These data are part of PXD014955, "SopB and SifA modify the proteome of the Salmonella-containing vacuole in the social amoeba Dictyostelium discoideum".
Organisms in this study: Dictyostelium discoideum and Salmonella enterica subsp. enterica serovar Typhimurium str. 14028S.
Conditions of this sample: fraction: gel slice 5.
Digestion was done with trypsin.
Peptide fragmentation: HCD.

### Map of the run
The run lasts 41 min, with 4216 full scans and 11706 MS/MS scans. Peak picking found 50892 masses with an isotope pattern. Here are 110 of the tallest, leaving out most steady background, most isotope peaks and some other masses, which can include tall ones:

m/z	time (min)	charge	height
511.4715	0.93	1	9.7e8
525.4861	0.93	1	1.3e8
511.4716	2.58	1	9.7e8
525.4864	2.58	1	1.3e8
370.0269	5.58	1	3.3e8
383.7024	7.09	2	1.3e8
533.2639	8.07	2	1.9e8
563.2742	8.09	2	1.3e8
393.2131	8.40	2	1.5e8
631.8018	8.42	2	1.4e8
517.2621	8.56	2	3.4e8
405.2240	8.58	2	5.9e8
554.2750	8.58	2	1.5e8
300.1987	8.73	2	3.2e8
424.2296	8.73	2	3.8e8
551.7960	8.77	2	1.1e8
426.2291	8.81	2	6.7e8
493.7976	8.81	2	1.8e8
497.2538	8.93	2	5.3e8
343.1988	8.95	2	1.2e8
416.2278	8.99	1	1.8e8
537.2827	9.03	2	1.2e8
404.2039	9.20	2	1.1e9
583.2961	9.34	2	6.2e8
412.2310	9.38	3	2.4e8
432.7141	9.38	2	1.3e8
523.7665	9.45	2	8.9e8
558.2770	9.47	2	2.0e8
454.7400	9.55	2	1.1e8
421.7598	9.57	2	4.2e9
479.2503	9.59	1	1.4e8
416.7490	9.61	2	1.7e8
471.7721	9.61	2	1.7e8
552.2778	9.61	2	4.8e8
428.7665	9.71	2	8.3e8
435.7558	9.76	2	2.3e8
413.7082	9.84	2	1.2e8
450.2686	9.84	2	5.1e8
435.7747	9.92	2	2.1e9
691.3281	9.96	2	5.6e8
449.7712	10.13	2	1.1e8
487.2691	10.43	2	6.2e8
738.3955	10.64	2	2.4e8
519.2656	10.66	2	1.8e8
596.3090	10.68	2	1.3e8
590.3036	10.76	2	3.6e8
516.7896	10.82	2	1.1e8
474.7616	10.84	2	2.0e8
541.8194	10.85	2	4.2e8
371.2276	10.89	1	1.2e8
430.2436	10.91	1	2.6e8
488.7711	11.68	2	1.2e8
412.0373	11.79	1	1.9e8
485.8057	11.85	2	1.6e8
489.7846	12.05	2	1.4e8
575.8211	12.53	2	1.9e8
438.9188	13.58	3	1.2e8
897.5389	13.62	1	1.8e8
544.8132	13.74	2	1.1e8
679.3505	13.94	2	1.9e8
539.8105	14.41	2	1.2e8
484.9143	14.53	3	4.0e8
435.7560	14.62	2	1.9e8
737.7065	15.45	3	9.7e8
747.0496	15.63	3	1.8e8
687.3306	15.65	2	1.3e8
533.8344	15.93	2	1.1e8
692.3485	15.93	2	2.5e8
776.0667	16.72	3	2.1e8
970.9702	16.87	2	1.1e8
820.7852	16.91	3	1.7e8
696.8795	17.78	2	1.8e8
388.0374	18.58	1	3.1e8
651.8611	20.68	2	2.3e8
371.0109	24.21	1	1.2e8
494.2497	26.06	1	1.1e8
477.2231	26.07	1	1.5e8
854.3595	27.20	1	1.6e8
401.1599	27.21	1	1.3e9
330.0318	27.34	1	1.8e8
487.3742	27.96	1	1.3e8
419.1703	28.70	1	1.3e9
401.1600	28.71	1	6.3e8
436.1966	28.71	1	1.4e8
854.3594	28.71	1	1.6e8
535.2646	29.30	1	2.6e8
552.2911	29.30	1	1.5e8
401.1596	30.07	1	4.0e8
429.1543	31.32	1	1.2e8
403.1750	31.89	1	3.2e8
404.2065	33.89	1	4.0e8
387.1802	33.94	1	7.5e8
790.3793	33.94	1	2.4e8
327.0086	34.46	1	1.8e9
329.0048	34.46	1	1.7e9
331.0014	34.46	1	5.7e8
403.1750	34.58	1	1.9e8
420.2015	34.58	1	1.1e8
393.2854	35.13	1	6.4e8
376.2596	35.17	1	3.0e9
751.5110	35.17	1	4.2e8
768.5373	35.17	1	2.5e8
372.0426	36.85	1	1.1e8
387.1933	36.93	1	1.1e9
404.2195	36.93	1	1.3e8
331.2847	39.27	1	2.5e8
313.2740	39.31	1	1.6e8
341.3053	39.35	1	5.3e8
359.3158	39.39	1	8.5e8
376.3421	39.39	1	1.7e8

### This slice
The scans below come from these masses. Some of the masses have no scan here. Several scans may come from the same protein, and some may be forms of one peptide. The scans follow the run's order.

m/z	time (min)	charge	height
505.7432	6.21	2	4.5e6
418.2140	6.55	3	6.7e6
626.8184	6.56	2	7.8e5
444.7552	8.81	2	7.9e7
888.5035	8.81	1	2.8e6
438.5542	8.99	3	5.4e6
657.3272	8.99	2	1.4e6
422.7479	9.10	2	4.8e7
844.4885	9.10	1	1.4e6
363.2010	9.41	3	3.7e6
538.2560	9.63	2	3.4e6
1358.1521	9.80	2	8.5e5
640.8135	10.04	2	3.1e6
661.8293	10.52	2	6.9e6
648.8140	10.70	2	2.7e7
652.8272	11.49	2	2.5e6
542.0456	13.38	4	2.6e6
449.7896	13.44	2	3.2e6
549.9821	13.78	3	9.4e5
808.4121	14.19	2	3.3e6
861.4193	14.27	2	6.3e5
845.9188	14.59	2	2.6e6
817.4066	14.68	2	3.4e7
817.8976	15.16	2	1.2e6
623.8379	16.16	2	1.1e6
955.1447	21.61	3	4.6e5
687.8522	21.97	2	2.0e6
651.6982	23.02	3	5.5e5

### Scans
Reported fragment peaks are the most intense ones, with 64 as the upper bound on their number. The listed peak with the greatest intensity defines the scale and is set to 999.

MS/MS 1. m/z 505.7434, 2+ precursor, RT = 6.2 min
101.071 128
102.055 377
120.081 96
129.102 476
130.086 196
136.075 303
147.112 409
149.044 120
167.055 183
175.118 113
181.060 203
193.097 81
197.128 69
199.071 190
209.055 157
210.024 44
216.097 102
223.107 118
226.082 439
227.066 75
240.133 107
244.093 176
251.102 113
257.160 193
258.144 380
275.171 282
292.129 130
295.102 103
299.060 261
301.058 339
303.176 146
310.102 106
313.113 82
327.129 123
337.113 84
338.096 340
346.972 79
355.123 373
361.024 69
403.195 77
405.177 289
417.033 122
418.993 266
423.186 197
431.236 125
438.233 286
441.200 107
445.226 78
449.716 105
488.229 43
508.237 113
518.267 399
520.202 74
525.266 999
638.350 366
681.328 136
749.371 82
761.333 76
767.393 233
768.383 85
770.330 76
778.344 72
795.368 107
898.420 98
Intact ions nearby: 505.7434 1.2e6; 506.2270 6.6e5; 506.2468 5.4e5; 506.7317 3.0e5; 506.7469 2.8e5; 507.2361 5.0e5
Proposed sequence: ENELSYQK
P(correct): 0.99
Annotation: y4 (525.266); y1-18 (129.102); b2-18 (226.082); y1 (147.112); y2-17 (258.144); a1 (102.055); b3-18 (355.123); y5 (638.350); immonium Y (136.075); y3 (438.233); y2 (275.171); y6 (767.393); y1-17 (130.086); y2-18 (257.160); b2 (244.093); internal YQ (292.129); immonium Q (101.071); internal SY-28 (223.107); internal SY (251.102); y4-17 (508.237); a2 (216.097); b2-17 (227.066)

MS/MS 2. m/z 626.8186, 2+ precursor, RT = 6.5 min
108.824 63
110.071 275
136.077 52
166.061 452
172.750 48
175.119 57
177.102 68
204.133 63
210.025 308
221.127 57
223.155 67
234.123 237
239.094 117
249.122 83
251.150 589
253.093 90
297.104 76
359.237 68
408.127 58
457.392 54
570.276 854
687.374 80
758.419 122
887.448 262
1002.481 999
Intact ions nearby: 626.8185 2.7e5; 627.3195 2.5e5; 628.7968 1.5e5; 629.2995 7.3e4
Proposed sequence: IHDEAQAELAR
P(correct): 0.99
Annotation: y9 (1002.481); y10(2+) (570.276); b2 (251.150); immonium H (110.071); y8 (887.448); y7 (758.419); internal HD (253.093); y6 (687.374); y3 (359.237); a2 (223.155); y1 (175.119)

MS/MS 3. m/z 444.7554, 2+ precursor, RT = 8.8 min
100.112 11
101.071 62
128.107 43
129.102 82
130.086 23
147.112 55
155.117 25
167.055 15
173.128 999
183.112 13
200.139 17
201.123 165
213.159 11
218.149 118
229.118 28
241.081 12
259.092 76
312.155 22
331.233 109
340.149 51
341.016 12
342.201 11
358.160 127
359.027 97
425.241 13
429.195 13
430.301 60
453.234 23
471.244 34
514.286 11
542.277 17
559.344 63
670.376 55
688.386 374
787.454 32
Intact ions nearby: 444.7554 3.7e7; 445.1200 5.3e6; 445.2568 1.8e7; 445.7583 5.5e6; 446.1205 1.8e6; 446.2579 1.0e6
Proposed sequence: TVEEVLAK
P(correct): 0.99
Annotation: a2 (173.128); y6 (688.386); b2 (201.123); internal VEE (358.160); y2 (218.149); y3 (331.233); y1-18 (129.102); internal EE (259.092); y5 (559.344); y4 (430.301); y1 (147.112); y6-18 (670.376); internal VEE-18 (340.149); internal EEVL (471.244); y7 (787.454); internal VE (229.118); y1-17 (130.086); b3-18 (312.155); y2-18 (200.139); b2-18 (183.112); internal EE-18 (241.081); internal EVL (342.201); internal VL (213.159)

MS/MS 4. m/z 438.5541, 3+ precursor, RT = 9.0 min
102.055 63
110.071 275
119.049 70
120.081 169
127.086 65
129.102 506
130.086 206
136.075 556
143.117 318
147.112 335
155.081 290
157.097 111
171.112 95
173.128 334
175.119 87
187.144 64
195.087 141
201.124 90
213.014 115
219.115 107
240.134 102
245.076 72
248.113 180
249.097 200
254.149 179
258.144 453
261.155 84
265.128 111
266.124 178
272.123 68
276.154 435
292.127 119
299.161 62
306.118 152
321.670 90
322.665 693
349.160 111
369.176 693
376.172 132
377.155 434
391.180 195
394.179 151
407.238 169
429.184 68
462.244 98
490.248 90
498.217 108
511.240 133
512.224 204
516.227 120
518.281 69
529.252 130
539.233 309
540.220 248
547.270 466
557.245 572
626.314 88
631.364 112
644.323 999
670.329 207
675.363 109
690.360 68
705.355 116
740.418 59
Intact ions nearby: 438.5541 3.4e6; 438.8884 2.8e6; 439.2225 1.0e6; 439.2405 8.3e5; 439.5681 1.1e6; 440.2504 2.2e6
Proposed sequence: QHGAYLPGVDEK
P(correct): 0.99
Annotation: y6 (644.323); y6(2+) (322.665); internal PGVD (369.176); b5 (557.245); immonium Y (136.075); y1-18 (129.102); y5 (547.270); y2-18 (258.144); y2 (276.154); b4-17 (377.155); y1 (147.112); b5-18 (539.233); internal PG (155.081); immonium H (110.071); b5-17 (540.220); b6 (670.329); y1-17 (130.086); b2-17 (249.097); y3 (391.180); b2-18 (248.113); internal PGV (254.149); b2 (266.124); b3-17 (306.118); b4 (394.179); internal HG (195.087); b10-17(2+) (511.240); b4-18 (376.172); a5 (529.252); internal GAY (292.127); internal GV (157.097); internal PGVDE (498.217); y4 (490.248); y6-18 (626.314); internal DE (245.076); internal HGAY (429.184); internal GVD (272.123); internal PG-28 (127.086); immonium E (102.055)

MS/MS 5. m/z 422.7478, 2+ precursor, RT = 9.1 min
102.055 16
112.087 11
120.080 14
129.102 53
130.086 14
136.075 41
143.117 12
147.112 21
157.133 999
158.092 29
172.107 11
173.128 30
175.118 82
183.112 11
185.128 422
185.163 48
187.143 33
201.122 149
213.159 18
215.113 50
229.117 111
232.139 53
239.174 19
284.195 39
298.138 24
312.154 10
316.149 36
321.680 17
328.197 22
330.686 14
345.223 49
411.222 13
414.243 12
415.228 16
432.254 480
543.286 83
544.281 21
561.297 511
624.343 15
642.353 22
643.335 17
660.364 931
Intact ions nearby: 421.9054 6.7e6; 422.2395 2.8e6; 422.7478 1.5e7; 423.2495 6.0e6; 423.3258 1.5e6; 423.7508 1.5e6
Proposed sequence: AIVESIGR
P(correct): 0.99
Annotation: a2 (157.133); y6 (660.364); y5 (561.297); y4 (432.254); b2 (185.128); internal SI (201.122); internal VE (229.117); y5-18 (543.286); y1 (175.118); y2 (232.139); y2-17 (215.113); y3 (345.223); internal IV-28 (185.163); b3 (284.195); internal VES (316.149); internal SI-28 (173.128); y1-17 (158.092); internal VES-18 (298.138); y6-18 (642.353); y3-17 (328.197); internal IV (213.159); y6-18(2+) (321.680); y6-17 (643.335); y4-17 (415.228); immonium E (102.055); y6(2+) (330.686); y4-18 (414.243); internal SI-18 (183.112); immonium R-17 (112.087)

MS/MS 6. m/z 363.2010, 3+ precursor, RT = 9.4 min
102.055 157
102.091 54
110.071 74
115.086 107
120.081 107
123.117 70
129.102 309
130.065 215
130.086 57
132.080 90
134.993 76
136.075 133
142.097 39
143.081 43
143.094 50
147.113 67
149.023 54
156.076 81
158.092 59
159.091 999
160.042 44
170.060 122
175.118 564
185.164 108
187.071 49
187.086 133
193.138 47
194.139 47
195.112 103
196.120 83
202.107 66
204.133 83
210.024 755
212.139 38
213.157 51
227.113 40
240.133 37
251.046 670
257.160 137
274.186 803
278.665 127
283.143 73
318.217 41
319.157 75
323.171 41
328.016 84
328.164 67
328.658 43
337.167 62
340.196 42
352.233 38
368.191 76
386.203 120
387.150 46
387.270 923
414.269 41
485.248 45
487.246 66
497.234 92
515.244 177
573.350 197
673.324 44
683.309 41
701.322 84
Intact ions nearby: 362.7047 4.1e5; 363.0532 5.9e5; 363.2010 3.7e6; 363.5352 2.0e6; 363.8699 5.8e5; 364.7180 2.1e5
Proposed sequence: KAGEEWLVR
P(correct): 0.99
Annotation: immonium W (159.091); y3 (387.270); y2 (274.186); y1 (175.118); y4 (573.350); b5 (515.244); immonium E (102.055); b3 (257.160); y4-17(2+) (278.665); b4 (386.203); internal LV-28 (185.164); b3-18(2+) (120.081); b5-18 (497.234); b6 (701.322); b4-18 (368.191); a5 (487.246); y1-17 (158.092); internal LV (213.157); internal GE (187.071); y3(2+) (194.139); internal AGEE (387.150); a6 (673.324); b6-18 (683.309); b3-17 (240.133)

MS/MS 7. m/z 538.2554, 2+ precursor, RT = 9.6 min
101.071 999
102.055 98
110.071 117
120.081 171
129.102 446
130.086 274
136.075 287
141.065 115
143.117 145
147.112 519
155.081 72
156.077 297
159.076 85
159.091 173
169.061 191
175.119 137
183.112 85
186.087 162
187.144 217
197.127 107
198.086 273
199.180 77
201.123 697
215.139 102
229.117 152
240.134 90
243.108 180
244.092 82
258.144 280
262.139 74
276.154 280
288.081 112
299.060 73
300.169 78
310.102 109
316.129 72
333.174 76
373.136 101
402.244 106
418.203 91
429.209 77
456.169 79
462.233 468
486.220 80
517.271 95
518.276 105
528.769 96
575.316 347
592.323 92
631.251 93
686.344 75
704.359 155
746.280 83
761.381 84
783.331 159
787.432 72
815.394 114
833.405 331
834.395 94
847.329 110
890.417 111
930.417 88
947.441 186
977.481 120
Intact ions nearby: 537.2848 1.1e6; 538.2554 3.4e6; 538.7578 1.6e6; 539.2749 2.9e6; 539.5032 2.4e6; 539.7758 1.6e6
Proposed sequence: (+57.02)-ANEELWEK
P(correct): 0.90
Annotation: a1 (101.071); y1 (147.112); y3 (462.233); y1-18 (129.102); y4 (575.316); y6 (833.405); y2-18 (258.144); y2 (276.154); y1-17 (130.086); y7 (947.441); b2 (243.108); immonium W (159.091); b6-17 (783.331); y5 (704.359); y6-18 (815.394); internal NEE (373.136); immonium E (102.055); y7-17 (930.417); internal NE (244.092); internal NEEL (486.220); internal LW (300.169); internal ELW (429.209); y5-18 (686.344); internal WE (316.129)

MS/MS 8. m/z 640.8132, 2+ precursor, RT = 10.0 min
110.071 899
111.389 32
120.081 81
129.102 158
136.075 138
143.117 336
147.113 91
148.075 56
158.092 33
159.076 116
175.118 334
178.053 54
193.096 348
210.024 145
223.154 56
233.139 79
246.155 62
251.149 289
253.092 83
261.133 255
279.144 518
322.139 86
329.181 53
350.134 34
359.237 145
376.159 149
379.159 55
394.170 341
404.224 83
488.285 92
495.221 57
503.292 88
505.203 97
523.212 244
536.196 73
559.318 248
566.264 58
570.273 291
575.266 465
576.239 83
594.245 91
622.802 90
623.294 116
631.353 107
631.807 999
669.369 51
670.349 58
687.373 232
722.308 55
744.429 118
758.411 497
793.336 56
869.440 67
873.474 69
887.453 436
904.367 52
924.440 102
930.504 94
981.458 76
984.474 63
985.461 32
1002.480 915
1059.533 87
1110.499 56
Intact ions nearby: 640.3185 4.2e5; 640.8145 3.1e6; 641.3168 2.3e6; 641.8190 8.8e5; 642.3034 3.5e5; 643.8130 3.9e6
Relative to scan 2, the neutral mass is about 27.99 Da heavier. Shared peaks include that scan's y1, y3, y6, y7, y8, y9 and y10(2+). Shifted by that mass: scan 2's b2 to 279.144.
Proposed sequence: (+27.99)-IHDEAQAELAR
P(correct): 0.85
Annotation: precursor-18(2+) (631.807); y9 (1002.480); immonium H (110.071); b2 (279.144); y7 (758.411); y8 (887.453); b3 (394.170); y1 (175.118); y10(2+) (570.273); a2 (251.149); b2-18 (261.133); y5 (559.318); b4 (523.212); y6 (687.373); b3-18 (376.159); y3 (359.237); b4-18 (505.203); y4 (488.285); b5 (594.245); b5-18 (576.239); internal HD (253.092); y8-18 (869.440); y9-18 (984.474); y2 (246.155); y6-17 (670.349); a4 (495.221); b7 (793.336); b6 (722.308); b8-18 (904.367); y6-18 (669.369); y1-17 (158.092); y9-17 (985.461)

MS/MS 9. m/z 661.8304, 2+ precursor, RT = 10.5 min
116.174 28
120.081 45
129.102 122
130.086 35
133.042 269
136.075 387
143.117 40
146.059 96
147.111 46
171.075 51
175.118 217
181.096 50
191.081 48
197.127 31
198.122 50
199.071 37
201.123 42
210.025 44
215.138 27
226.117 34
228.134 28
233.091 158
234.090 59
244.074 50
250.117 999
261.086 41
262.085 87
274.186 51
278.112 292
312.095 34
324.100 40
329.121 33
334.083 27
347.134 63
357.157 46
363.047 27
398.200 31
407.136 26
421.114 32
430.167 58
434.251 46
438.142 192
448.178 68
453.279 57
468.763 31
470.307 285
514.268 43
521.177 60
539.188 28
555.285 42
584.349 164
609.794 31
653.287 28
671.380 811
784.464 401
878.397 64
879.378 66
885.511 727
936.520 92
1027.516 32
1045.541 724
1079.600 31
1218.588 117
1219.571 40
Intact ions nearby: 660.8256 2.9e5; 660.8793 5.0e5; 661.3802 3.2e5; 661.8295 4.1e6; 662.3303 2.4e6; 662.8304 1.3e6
Proposed sequence: NYC(+57.02)TISNPVVR
P(correct): 0.99
Annotation: a2 (250.117); y6 (671.380); y8 (885.511); y9 (1045.541); y7 (784.464); immonium Y (136.075); b2 (278.112); y4 (470.307); immonium C(cam) (133.042); y1 (175.118); b3 (438.142); y5 (584.349); internal C(+57.02)T (262.085); b4-18 (521.177); internal C(+57.02)T-28 (234.090); y4-17 (453.279); y2 (274.186); internal C(+57.02)T-18 (244.074); y8-18(2+) (434.251); y9-18(2+) (514.268); internal IS (201.123); b2-17 (261.086); internal YC(+57.02) (324.100); b3-17 (421.114); internal SNPV (398.200); internal PV (197.127); b4 (539.188); internal TI (215.138)

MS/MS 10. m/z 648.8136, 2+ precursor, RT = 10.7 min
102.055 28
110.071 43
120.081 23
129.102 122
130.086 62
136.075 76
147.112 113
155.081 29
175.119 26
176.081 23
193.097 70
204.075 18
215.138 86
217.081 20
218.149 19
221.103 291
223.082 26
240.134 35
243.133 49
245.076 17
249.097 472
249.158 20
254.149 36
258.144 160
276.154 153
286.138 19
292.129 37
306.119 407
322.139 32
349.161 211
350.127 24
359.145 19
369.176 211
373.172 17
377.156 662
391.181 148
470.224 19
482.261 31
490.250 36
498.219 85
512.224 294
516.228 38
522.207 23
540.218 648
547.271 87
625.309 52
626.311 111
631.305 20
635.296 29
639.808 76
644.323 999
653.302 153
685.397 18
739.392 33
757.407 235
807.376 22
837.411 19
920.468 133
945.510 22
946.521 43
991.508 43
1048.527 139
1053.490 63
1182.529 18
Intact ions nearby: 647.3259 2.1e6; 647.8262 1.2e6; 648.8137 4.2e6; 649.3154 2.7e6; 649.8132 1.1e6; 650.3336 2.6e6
Compared with scan 4, the neutral mass is about 17.03 Da lighter. Shared peaks include scan 4's y1, y2, y3, y4, y5 and y6. Shifted by that mass: that scan's b2 to 249.097, b4 to 377.156, b5 to 540.218, b6 to 653.302.
Proposed sequence: (-17.03)-QHGAYLPGVDEK
P(correct): 0.99
Annotation: y6 (644.323); b4 (377.156); b5 (540.218); b2 (249.097); b3 (306.119); a5 (512.224); a2 (221.103); y7 (757.407); a4 (349.161); internal PGVD (369.176); y2-18 (258.144); b6 (653.302); y2 (276.154); y3 (391.181); y10 (1048.527); y8 (920.468); y1-18 (129.102); y1 (147.112); y6-18 (626.311); y5 (547.271); internal PGVDE (498.219); precursor-18(2+) (639.808); immonium Y (136.075); y1-17 (130.086); a6 (625.309); y9 (991.508); immonium H (110.071); internal GAY (292.129); internal PGV (254.149); y4 (490.250); y7-18 (739.392); b6-18 (635.296); internal PG (155.081); immonium E (102.055); b5-18 (522.207); b8 (807.376); internal DE-28 (217.081); b4-18 (359.145); y3-18 (373.172); internal DE (245.076)

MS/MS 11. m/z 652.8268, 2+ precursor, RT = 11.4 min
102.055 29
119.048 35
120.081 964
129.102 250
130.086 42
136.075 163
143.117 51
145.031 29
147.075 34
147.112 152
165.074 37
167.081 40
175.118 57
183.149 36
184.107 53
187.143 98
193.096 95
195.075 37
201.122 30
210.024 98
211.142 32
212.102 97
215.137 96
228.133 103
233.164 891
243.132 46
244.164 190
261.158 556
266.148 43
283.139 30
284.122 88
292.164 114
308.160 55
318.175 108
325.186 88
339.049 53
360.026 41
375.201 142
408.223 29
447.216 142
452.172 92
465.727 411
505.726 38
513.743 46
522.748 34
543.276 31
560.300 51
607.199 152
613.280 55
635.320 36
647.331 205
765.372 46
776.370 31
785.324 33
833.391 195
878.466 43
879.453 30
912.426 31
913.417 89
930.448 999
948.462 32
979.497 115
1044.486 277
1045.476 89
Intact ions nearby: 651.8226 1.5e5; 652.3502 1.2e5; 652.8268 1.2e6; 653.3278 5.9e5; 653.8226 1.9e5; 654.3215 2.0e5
Proposed sequence: FLNPGESLEGNK
P(correct): 0.99
Annotation: y9 (930.448); immonium F (120.081); a2 (233.164); b2 (261.158); y9(2+) (465.727); b10 (1044.486); y1-18 (129.102); y6 (647.331); y8 (833.391); y1 (147.112); y4 (447.216); b3 (375.201); y3 (318.175); internal LN (228.133); internal NP (212.102); internal LE-28 (215.137); y9-17 (913.417); internal PGE (284.122); internal LNP (325.186); internal PGESLE (613.280); internal NP-28 (184.107); y5 (560.300); internal LE (243.132); y10-18(2+) (513.743); y1-17 (130.086); y10(2+) (522.748); y5-17 (543.276); y7 (776.370); internal SL (201.122); immonium E (102.055)

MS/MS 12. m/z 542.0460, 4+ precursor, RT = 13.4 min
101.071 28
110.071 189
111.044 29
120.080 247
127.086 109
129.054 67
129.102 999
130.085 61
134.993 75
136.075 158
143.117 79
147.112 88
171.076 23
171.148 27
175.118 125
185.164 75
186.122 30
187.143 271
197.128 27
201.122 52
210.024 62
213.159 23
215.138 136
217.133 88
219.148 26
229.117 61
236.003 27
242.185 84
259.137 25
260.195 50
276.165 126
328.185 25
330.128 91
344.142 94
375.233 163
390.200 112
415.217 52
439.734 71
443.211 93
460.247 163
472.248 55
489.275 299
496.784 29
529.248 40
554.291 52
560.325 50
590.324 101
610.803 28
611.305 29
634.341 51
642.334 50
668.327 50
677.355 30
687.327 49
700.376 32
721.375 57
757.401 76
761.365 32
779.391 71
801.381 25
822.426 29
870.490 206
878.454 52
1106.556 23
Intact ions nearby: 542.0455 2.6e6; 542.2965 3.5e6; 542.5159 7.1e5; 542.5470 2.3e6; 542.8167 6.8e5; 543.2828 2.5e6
Proposed sequence: IKPFHFIHVLDNNTNVTR
P(correct): 0.90
Annotation: y4 (489.275); immonium F (120.080); immonium H (110.071); y3 (375.233); y2 (276.165); y1 (175.118); y5 (590.324); b2 (242.185); internal PFHFIH (779.391); y4-17 (472.248); internal PFHFI (642.334); b9(2+) (560.325); y7-17 (801.381); internal VLD (328.185); y2-17 (259.137)

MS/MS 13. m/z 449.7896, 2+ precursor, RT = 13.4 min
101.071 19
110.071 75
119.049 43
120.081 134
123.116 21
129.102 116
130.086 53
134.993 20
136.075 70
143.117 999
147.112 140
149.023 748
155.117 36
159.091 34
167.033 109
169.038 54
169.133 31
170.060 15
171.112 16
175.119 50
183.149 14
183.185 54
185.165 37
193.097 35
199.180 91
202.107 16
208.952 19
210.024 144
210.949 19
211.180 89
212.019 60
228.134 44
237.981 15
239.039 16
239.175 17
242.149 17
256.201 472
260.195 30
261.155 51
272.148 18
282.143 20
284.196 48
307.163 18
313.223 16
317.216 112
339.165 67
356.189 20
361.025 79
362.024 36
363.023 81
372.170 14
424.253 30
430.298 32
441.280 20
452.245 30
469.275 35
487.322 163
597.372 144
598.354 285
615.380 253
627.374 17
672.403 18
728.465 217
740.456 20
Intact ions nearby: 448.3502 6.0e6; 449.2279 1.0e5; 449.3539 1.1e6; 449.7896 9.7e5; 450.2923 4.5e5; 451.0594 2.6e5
Proposed sequence: (+57.02)-LLQGLGLK
P(correct): 0.85
Annotation: a1 (143.117); a2 (256.201); y6-17 (598.354); y6 (615.380); y7 (728.465); y5 (487.322); y1 (147.112); y1-18 (129.102); y3 (317.216); y1-17 (130.086); b2 (284.196); internal GLG (228.134); b4 (469.275); y4 (430.298); y2 (260.195); b4-17 (452.245); a4 (441.280); internal QGLG (356.189); immonium Q (101.071); internal LQ (242.149); b1 (171.112)

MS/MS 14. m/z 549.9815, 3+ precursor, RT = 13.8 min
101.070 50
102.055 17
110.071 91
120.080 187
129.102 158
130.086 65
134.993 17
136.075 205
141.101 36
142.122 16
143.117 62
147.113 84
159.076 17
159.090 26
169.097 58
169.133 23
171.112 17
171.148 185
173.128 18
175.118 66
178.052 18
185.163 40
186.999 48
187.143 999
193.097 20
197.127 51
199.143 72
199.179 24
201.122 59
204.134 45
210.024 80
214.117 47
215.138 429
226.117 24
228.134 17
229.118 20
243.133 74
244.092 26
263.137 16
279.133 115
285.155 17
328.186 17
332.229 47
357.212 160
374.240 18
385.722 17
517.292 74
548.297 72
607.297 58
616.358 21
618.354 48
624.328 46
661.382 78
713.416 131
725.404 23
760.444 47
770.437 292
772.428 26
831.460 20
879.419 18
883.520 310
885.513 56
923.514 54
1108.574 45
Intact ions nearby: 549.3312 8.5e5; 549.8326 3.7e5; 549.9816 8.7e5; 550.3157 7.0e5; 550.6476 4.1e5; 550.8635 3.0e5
Proposed sequence: VVEIVNAYVLTDK(+57.02)K
P(correct): 0.65
Could also be: VVEIVNAYVLTD(+57.02)KK - 0.05
Too few site-determining ions to place the modification firmly.
Annotation (first sequence): immonium Y (136.075); a2 (171.148); y1-18 (129.102); y1 (147.113); y5 (661.382); b2 (199.143); y4 (548.297); y1-17 (130.086); y7 (923.514); y6 (760.444); y2 (332.229); y9 (1108.574); y12(2+) (725.404); b3 (328.186); immonium E (102.055)

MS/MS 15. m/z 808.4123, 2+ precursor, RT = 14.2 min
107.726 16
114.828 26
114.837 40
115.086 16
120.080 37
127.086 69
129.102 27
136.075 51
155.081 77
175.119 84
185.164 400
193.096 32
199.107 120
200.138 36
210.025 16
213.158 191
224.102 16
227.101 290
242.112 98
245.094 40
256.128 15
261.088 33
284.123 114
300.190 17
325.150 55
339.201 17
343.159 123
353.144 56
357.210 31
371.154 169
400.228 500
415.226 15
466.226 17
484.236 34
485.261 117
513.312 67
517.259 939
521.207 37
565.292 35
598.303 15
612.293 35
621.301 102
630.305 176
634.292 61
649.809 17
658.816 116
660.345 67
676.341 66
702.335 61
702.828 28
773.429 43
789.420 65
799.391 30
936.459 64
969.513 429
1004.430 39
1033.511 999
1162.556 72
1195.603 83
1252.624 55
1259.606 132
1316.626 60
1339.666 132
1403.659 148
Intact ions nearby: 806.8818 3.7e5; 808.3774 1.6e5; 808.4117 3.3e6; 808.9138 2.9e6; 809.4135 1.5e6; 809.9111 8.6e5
Proposed sequence: LVSGPEPM(+15.99)IM(+31.99)IPQR
P(correct): 0.90
Annotation: y8 (1033.511); y8(2+) (517.259); y3 (400.228); y8-64 (969.513); a2 (185.164); internal PE (227.101); b2 (213.158); y10(2+) (630.305); internal SGPE (371.154); y12 (1403.659); y12-64 (1339.666); y10 (1259.606); internal PE-28 (199.107); y8-64(2+) (485.261); y11(2+) (658.816); internal GPE (284.123); y10-18(2+) (621.301); internal SGP (242.112); y1 (175.119); y10-64 (1195.603); internal GP (155.081); y9 (1162.556); internal GP-28 (127.086); y4 (513.312); y5 (676.341); y6 (789.420); y7 (936.459); internal PM(+15.99)IM(+31.99)I (634.292); y12(2+) (702.335); y11 (1316.626); y11-64 (1252.624); internal PM(+15.99) (245.094); internal PM(+15.99)IM(+31.99) (521.207); b6-18 (565.292); b4 (357.210); b3 (300.190); y11-18(2+) (649.809); b4-18 (339.201); internal SGP-18 (224.102); y10-64(2+) (598.303)

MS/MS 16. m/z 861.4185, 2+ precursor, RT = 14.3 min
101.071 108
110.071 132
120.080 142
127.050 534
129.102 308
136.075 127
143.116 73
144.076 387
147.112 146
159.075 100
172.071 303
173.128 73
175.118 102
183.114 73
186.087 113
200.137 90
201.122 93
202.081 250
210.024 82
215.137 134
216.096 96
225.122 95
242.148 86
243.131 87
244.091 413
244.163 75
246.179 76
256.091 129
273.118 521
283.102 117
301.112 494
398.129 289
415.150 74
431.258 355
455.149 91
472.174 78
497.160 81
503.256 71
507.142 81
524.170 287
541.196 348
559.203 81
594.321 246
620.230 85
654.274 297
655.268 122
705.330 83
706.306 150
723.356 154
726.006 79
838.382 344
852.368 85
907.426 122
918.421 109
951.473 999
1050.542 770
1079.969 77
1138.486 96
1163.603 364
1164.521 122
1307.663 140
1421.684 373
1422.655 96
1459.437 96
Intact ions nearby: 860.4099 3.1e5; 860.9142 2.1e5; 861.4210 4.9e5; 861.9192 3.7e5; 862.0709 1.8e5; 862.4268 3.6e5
Proposed sequence: (+57.02)-NENGSLVLDEYGQVK
P(correct): 0.50
Could also be: NE(+57.02)NGSLVLDEYGQVK - 0.30
Too few site-determining ions to place the modification firmly.
Annotation (first sequence): y8 (951.473); y9 (1050.542); a2 (273.118); b2 (301.112); internal EN (244.091); a1 (144.076); y10 (1163.603); y4 (431.258); b5-18 (541.196); y7 (838.382); y1-18 (129.102); b1 (172.071); b6-18 (654.274); b3-17 (398.129); y5 (594.321); y6 (723.356); y1 (147.112); y12 (1307.663); immonium Y (136.075); b6-17 (655.268); b2-18 (283.102); internal GQ (186.087); immonium Q (101.071); internal EN-28 (216.096); internal SL (201.122); b4-17 (455.149); b5 (559.203); b4 (472.174); y2 (246.179); b3 (415.150); internal SL-28 (173.128)

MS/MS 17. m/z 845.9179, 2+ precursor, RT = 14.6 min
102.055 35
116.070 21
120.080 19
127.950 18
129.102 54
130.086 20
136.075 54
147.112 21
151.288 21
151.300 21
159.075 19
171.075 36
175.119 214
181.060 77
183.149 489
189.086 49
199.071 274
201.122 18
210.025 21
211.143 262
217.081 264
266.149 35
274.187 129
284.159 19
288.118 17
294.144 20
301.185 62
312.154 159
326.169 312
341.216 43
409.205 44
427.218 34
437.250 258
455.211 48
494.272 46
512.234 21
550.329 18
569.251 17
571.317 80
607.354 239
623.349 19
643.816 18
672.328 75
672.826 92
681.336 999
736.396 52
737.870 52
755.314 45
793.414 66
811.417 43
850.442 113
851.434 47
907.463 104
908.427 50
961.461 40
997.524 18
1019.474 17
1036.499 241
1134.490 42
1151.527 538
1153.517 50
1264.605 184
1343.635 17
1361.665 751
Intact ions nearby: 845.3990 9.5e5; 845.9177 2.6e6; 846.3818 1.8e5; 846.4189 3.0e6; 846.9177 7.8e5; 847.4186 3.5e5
Proposed sequence: ESIPLDE(+57.02)NEGIYVR
P(correct): 0.45
Could also be: ESIPLDENE(+57.02)GIYVR - 0.25
Too few site-determining ions to place the modification firmly.
Annotation (first sequence): y11(2+) (681.336); y11 (1361.665); y9 (1151.527); internal IP-28 (183.149); internal PLD (326.169); b2-18 (199.071); b2 (217.081); internal IP (211.143); y3 (437.250); y8 (1036.499); y5 (607.354); y1 (175.119); y10 (1264.605); b3-18 (312.154); y2 (274.187); y7 (850.442); y11-17(2+) (672.826); y11-18(2+) (672.328); immonium Y (136.075); y12(2+) (737.870); y6 (736.396); a2 (189.086); internal PLDE(+57.02)NE (755.314); b4-18 (409.205); a1 (102.055); b4 (427.218); internal PLDE(+57.02) (512.234); y4 (550.329); internal SI (201.122); y8-17 (1019.474)

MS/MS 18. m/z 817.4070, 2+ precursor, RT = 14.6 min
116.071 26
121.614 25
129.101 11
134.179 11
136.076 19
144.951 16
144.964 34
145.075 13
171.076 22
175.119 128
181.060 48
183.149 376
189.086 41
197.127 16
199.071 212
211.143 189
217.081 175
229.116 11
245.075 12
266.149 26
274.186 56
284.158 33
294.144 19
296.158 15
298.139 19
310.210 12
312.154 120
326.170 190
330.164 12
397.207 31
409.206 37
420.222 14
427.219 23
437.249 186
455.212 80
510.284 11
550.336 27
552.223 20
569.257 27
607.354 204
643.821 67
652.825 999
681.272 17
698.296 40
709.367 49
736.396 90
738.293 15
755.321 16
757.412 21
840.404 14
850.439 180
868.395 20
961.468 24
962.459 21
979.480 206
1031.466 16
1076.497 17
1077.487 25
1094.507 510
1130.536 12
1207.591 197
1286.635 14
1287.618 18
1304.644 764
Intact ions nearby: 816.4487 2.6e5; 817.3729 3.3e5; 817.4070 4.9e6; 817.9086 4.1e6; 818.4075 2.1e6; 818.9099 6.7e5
Proposed sequence: ESIPLDENEGIYVR
P(correct): 0.99
Annotation: y11(2+) (652.825); y11 (1304.644); y9 (1094.507); internal IP-28 (183.149); b2-18 (199.071); y8 (979.480); y5 (607.354); y10 (1207.591); internal PLD (326.170); internal IP (211.143); y3 (437.249); y7 (850.439); b2 (217.081); y1 (175.119); b3-18 (312.154); y6 (736.396); internal PLDE (455.212); y11-18(2+) (643.821); y2 (274.186); y12(2+) (709.367); a2 (189.086); internal PLDENE (698.296); b4-18 (409.206); y4 (550.336); internal PLDEN (569.257); y9-17 (1077.487); y8-18 (961.468); b4 (427.219); y8-17 (962.459); immonium Y (136.076); y11-17 (1287.618); y9-18 (1076.497); y11-18 (1286.635); y3-17 (420.222); b3 (330.164); internal DE (245.075); internal LD (229.116)

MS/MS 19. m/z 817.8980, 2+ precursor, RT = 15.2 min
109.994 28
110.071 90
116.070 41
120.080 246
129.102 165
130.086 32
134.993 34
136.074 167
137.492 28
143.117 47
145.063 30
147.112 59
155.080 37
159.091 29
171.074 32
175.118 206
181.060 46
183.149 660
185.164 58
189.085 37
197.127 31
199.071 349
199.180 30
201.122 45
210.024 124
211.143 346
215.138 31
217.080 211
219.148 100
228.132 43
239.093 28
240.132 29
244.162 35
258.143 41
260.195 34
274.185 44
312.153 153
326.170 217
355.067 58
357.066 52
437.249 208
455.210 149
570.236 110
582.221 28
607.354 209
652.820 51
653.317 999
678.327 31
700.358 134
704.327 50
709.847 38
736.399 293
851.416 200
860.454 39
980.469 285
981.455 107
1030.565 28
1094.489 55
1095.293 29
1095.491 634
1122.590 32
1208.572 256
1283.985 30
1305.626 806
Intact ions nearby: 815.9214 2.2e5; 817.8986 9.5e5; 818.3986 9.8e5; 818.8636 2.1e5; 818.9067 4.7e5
Relative to scan 18, this peptide measures about 0.98 Da heavier. The peaks in common include that scan's b2, y1, y2, y3, y5 and y6. Moved by the same mass: that scan's y7 to 851.416, y8 to 980.469, y9 to 1095.491, y10 to 1208.572, y11 to 1305.626.
Proposed sequence: ESIPLDEN(+0.98)EGIYVR
P(correct): 0.99
Annotation: y11(2+) (653.317); y11 (1305.626); internal IP-28 (183.149); y9 (1095.491); b2-18 (199.071); internal IP (211.143); y6 (736.399); y8 (980.469); y10 (1208.572); internal PLD (326.170); b2 (217.080); y5 (607.354); y3 (437.249); y1 (175.118); y7 (851.416); immonium Y (136.074); b3-18 (312.153); internal PLDE (455.210); internal PLDEN(+0.98) (570.236); internal SI (201.122); y2 (274.185); a2 (189.085)

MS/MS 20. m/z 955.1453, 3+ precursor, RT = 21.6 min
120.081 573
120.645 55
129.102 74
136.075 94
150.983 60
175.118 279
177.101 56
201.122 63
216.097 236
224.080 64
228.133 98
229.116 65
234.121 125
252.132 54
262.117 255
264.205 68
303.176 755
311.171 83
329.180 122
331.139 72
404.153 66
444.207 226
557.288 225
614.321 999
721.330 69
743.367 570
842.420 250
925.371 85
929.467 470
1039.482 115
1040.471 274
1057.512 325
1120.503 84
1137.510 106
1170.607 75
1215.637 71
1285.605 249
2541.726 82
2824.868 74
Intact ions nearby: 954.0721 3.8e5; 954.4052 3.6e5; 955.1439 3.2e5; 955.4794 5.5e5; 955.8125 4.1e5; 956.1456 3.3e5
Proposed sequence: NFSFNSNNLVITNIDIQSVEPVDQR
P(correct): 0.90
Annotation: y5 (614.321); y2 (303.176); immonium F (120.081); y6 (743.367); y8 (929.467); y9 (1057.512); y1 (175.118); b2 (262.117); y7 (842.420); internal TN (216.097); internal TNID (444.207); a2 (234.121); internal ITN (329.180); b10 (1137.510); internal NL (228.133); b8 (925.371); b10-17 (1120.503); internal ITN-18 (311.171); y10 (1170.607); b3-18 (331.139); internal ID (229.116); internal ID-28 (201.122)

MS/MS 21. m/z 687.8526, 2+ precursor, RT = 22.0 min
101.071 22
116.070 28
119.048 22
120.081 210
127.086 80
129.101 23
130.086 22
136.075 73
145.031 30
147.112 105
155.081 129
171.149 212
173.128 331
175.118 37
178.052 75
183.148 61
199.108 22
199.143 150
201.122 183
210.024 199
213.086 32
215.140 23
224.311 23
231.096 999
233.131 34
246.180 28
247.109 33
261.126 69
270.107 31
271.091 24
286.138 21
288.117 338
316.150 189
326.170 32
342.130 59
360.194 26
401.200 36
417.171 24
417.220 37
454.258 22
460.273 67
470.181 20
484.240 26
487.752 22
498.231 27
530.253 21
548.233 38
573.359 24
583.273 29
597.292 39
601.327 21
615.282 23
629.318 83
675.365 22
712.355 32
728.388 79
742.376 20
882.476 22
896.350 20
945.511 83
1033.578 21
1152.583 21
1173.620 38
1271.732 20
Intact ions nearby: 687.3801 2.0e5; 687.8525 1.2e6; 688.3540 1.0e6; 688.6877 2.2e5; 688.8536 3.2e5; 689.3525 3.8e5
Proposed sequence: VVFGPDLVM(+15.99)LGPD
P(correct): 0.99
Annotation: y2 (231.096); y3 (288.117); a2 (171.149); immonium F (120.081); b2 (199.143); internal GP (155.081); internal GP-28 (127.086); b7 (728.388); internal M(+15.99)L (261.126); b6-18 (597.292); y5 (548.233); y4 (401.200); internal M(+15.99)L-28 (233.131); internal VM(+15.99) (247.109); internal PDL (326.170); y2-18 (213.086); y3-18 (270.107); internal LVM(+15.99) (360.194); y5-64 (484.240); y7-18 (742.376)

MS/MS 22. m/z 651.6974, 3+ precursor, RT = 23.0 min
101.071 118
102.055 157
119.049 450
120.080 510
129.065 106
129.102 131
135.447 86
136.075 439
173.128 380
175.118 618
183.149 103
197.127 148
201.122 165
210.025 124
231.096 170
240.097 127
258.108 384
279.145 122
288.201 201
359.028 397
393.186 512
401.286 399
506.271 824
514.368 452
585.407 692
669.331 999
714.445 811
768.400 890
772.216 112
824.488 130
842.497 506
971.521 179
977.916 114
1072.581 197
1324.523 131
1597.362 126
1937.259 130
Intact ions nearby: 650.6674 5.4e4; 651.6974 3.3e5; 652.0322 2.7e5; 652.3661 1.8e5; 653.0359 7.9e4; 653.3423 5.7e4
Proposed sequence: (+27.99)-IHNIYVLTEQEALLLR
P(correct): 0.90
Annotation: b5 (669.331); b6 (768.400); b4 (506.271); y6 (714.445); y5 (585.407); y1 (175.118); b3 (393.186); y7 (842.497); y4 (514.368); immonium Y (136.075); y3 (401.286); internal EQ (258.108); y2 (288.201); y9 (1072.581); internal TE (231.096); immonium E (102.055); y7-18 (824.488); internal EQ-18 (240.097); b2 (279.145); immonium Q (101.071)

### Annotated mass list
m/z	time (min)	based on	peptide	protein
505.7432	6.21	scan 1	ENELSYQK	mvpA
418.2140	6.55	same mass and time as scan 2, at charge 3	IHDEAQAELAR	mvpA
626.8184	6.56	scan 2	IHDEAQAELAR	mvpA
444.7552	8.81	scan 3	TVEEVLAK	mvpA
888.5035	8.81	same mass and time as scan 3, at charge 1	TVEEVLAK	mvpA
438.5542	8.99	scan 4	QHGAYLPGVDEK	mvpA
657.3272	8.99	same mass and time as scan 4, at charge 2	QHGAYLPGVDEK	mvpA
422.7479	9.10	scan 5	AIVESIGR	mvpA
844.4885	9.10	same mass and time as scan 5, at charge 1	AIVESIGR	mvpA
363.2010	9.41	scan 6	KAGEEWLVR	mvpA
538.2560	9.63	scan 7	(+57.02)-ANEELWEK	mvpA
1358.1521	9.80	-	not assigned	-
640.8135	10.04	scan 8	(+27.99)-IHDEAQAELAR	mvpA
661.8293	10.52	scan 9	NYC(+57.02)TISNPVVR	mvpA
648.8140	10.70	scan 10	(-17.03)-QHGAYLPGVDEK	mvpA
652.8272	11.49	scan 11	FLNPGESLEGNK	mvpA
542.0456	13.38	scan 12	IKPFHFIHVLDNNTNVTR	mvpA
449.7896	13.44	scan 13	(+57.02)-LLQGLGLK	mvpA
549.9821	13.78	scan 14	VVEIVNAYVLTDK(+57.02)K (uncertain)	mvpA, if the peptide is right
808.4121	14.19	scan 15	LVSGPEPM(+15.99)IM(+31.99)IPQR	mvpA
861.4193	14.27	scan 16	(+57.02)-NENGSLVLDEYGQVK (only a guess)	mvpA, if the peptide is right
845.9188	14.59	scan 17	ESIPLDE(+57.02)NEGIYVR (only a guess)	mvpA, if the peptide is right
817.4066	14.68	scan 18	ESIPLDENEGIYVR	mvpA
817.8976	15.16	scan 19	ESIPLDEN(+0.98)EGIYVR	mvpA
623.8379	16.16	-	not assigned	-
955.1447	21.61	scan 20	NFSFNSNNLVITNIDIQSVEPVDQR	mvpA
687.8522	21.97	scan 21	VVFGPDLVM(+15.99)LGPD	mvpA
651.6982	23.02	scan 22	(+27.99)-IHNIYVLTEQEALLLR	mvpA

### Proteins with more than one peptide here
- Scans 1, 2, 3, 4, 5, 6, 7, 8, 9, 10, 11, 12, 13, 15, 18, 19, 20, 21 and 22: 16 peptides of Major vault protein alpha (mvpA, P34118). These scans cover residues 10-27, 43-67, 190-210, 309-336, 375-388, 407-414, 419-426, 465-477, 599-623, 667-677, 741-748, 771-778 and 795-802 of its 843 residues. Scans 14, 16 and 17 may belong here too.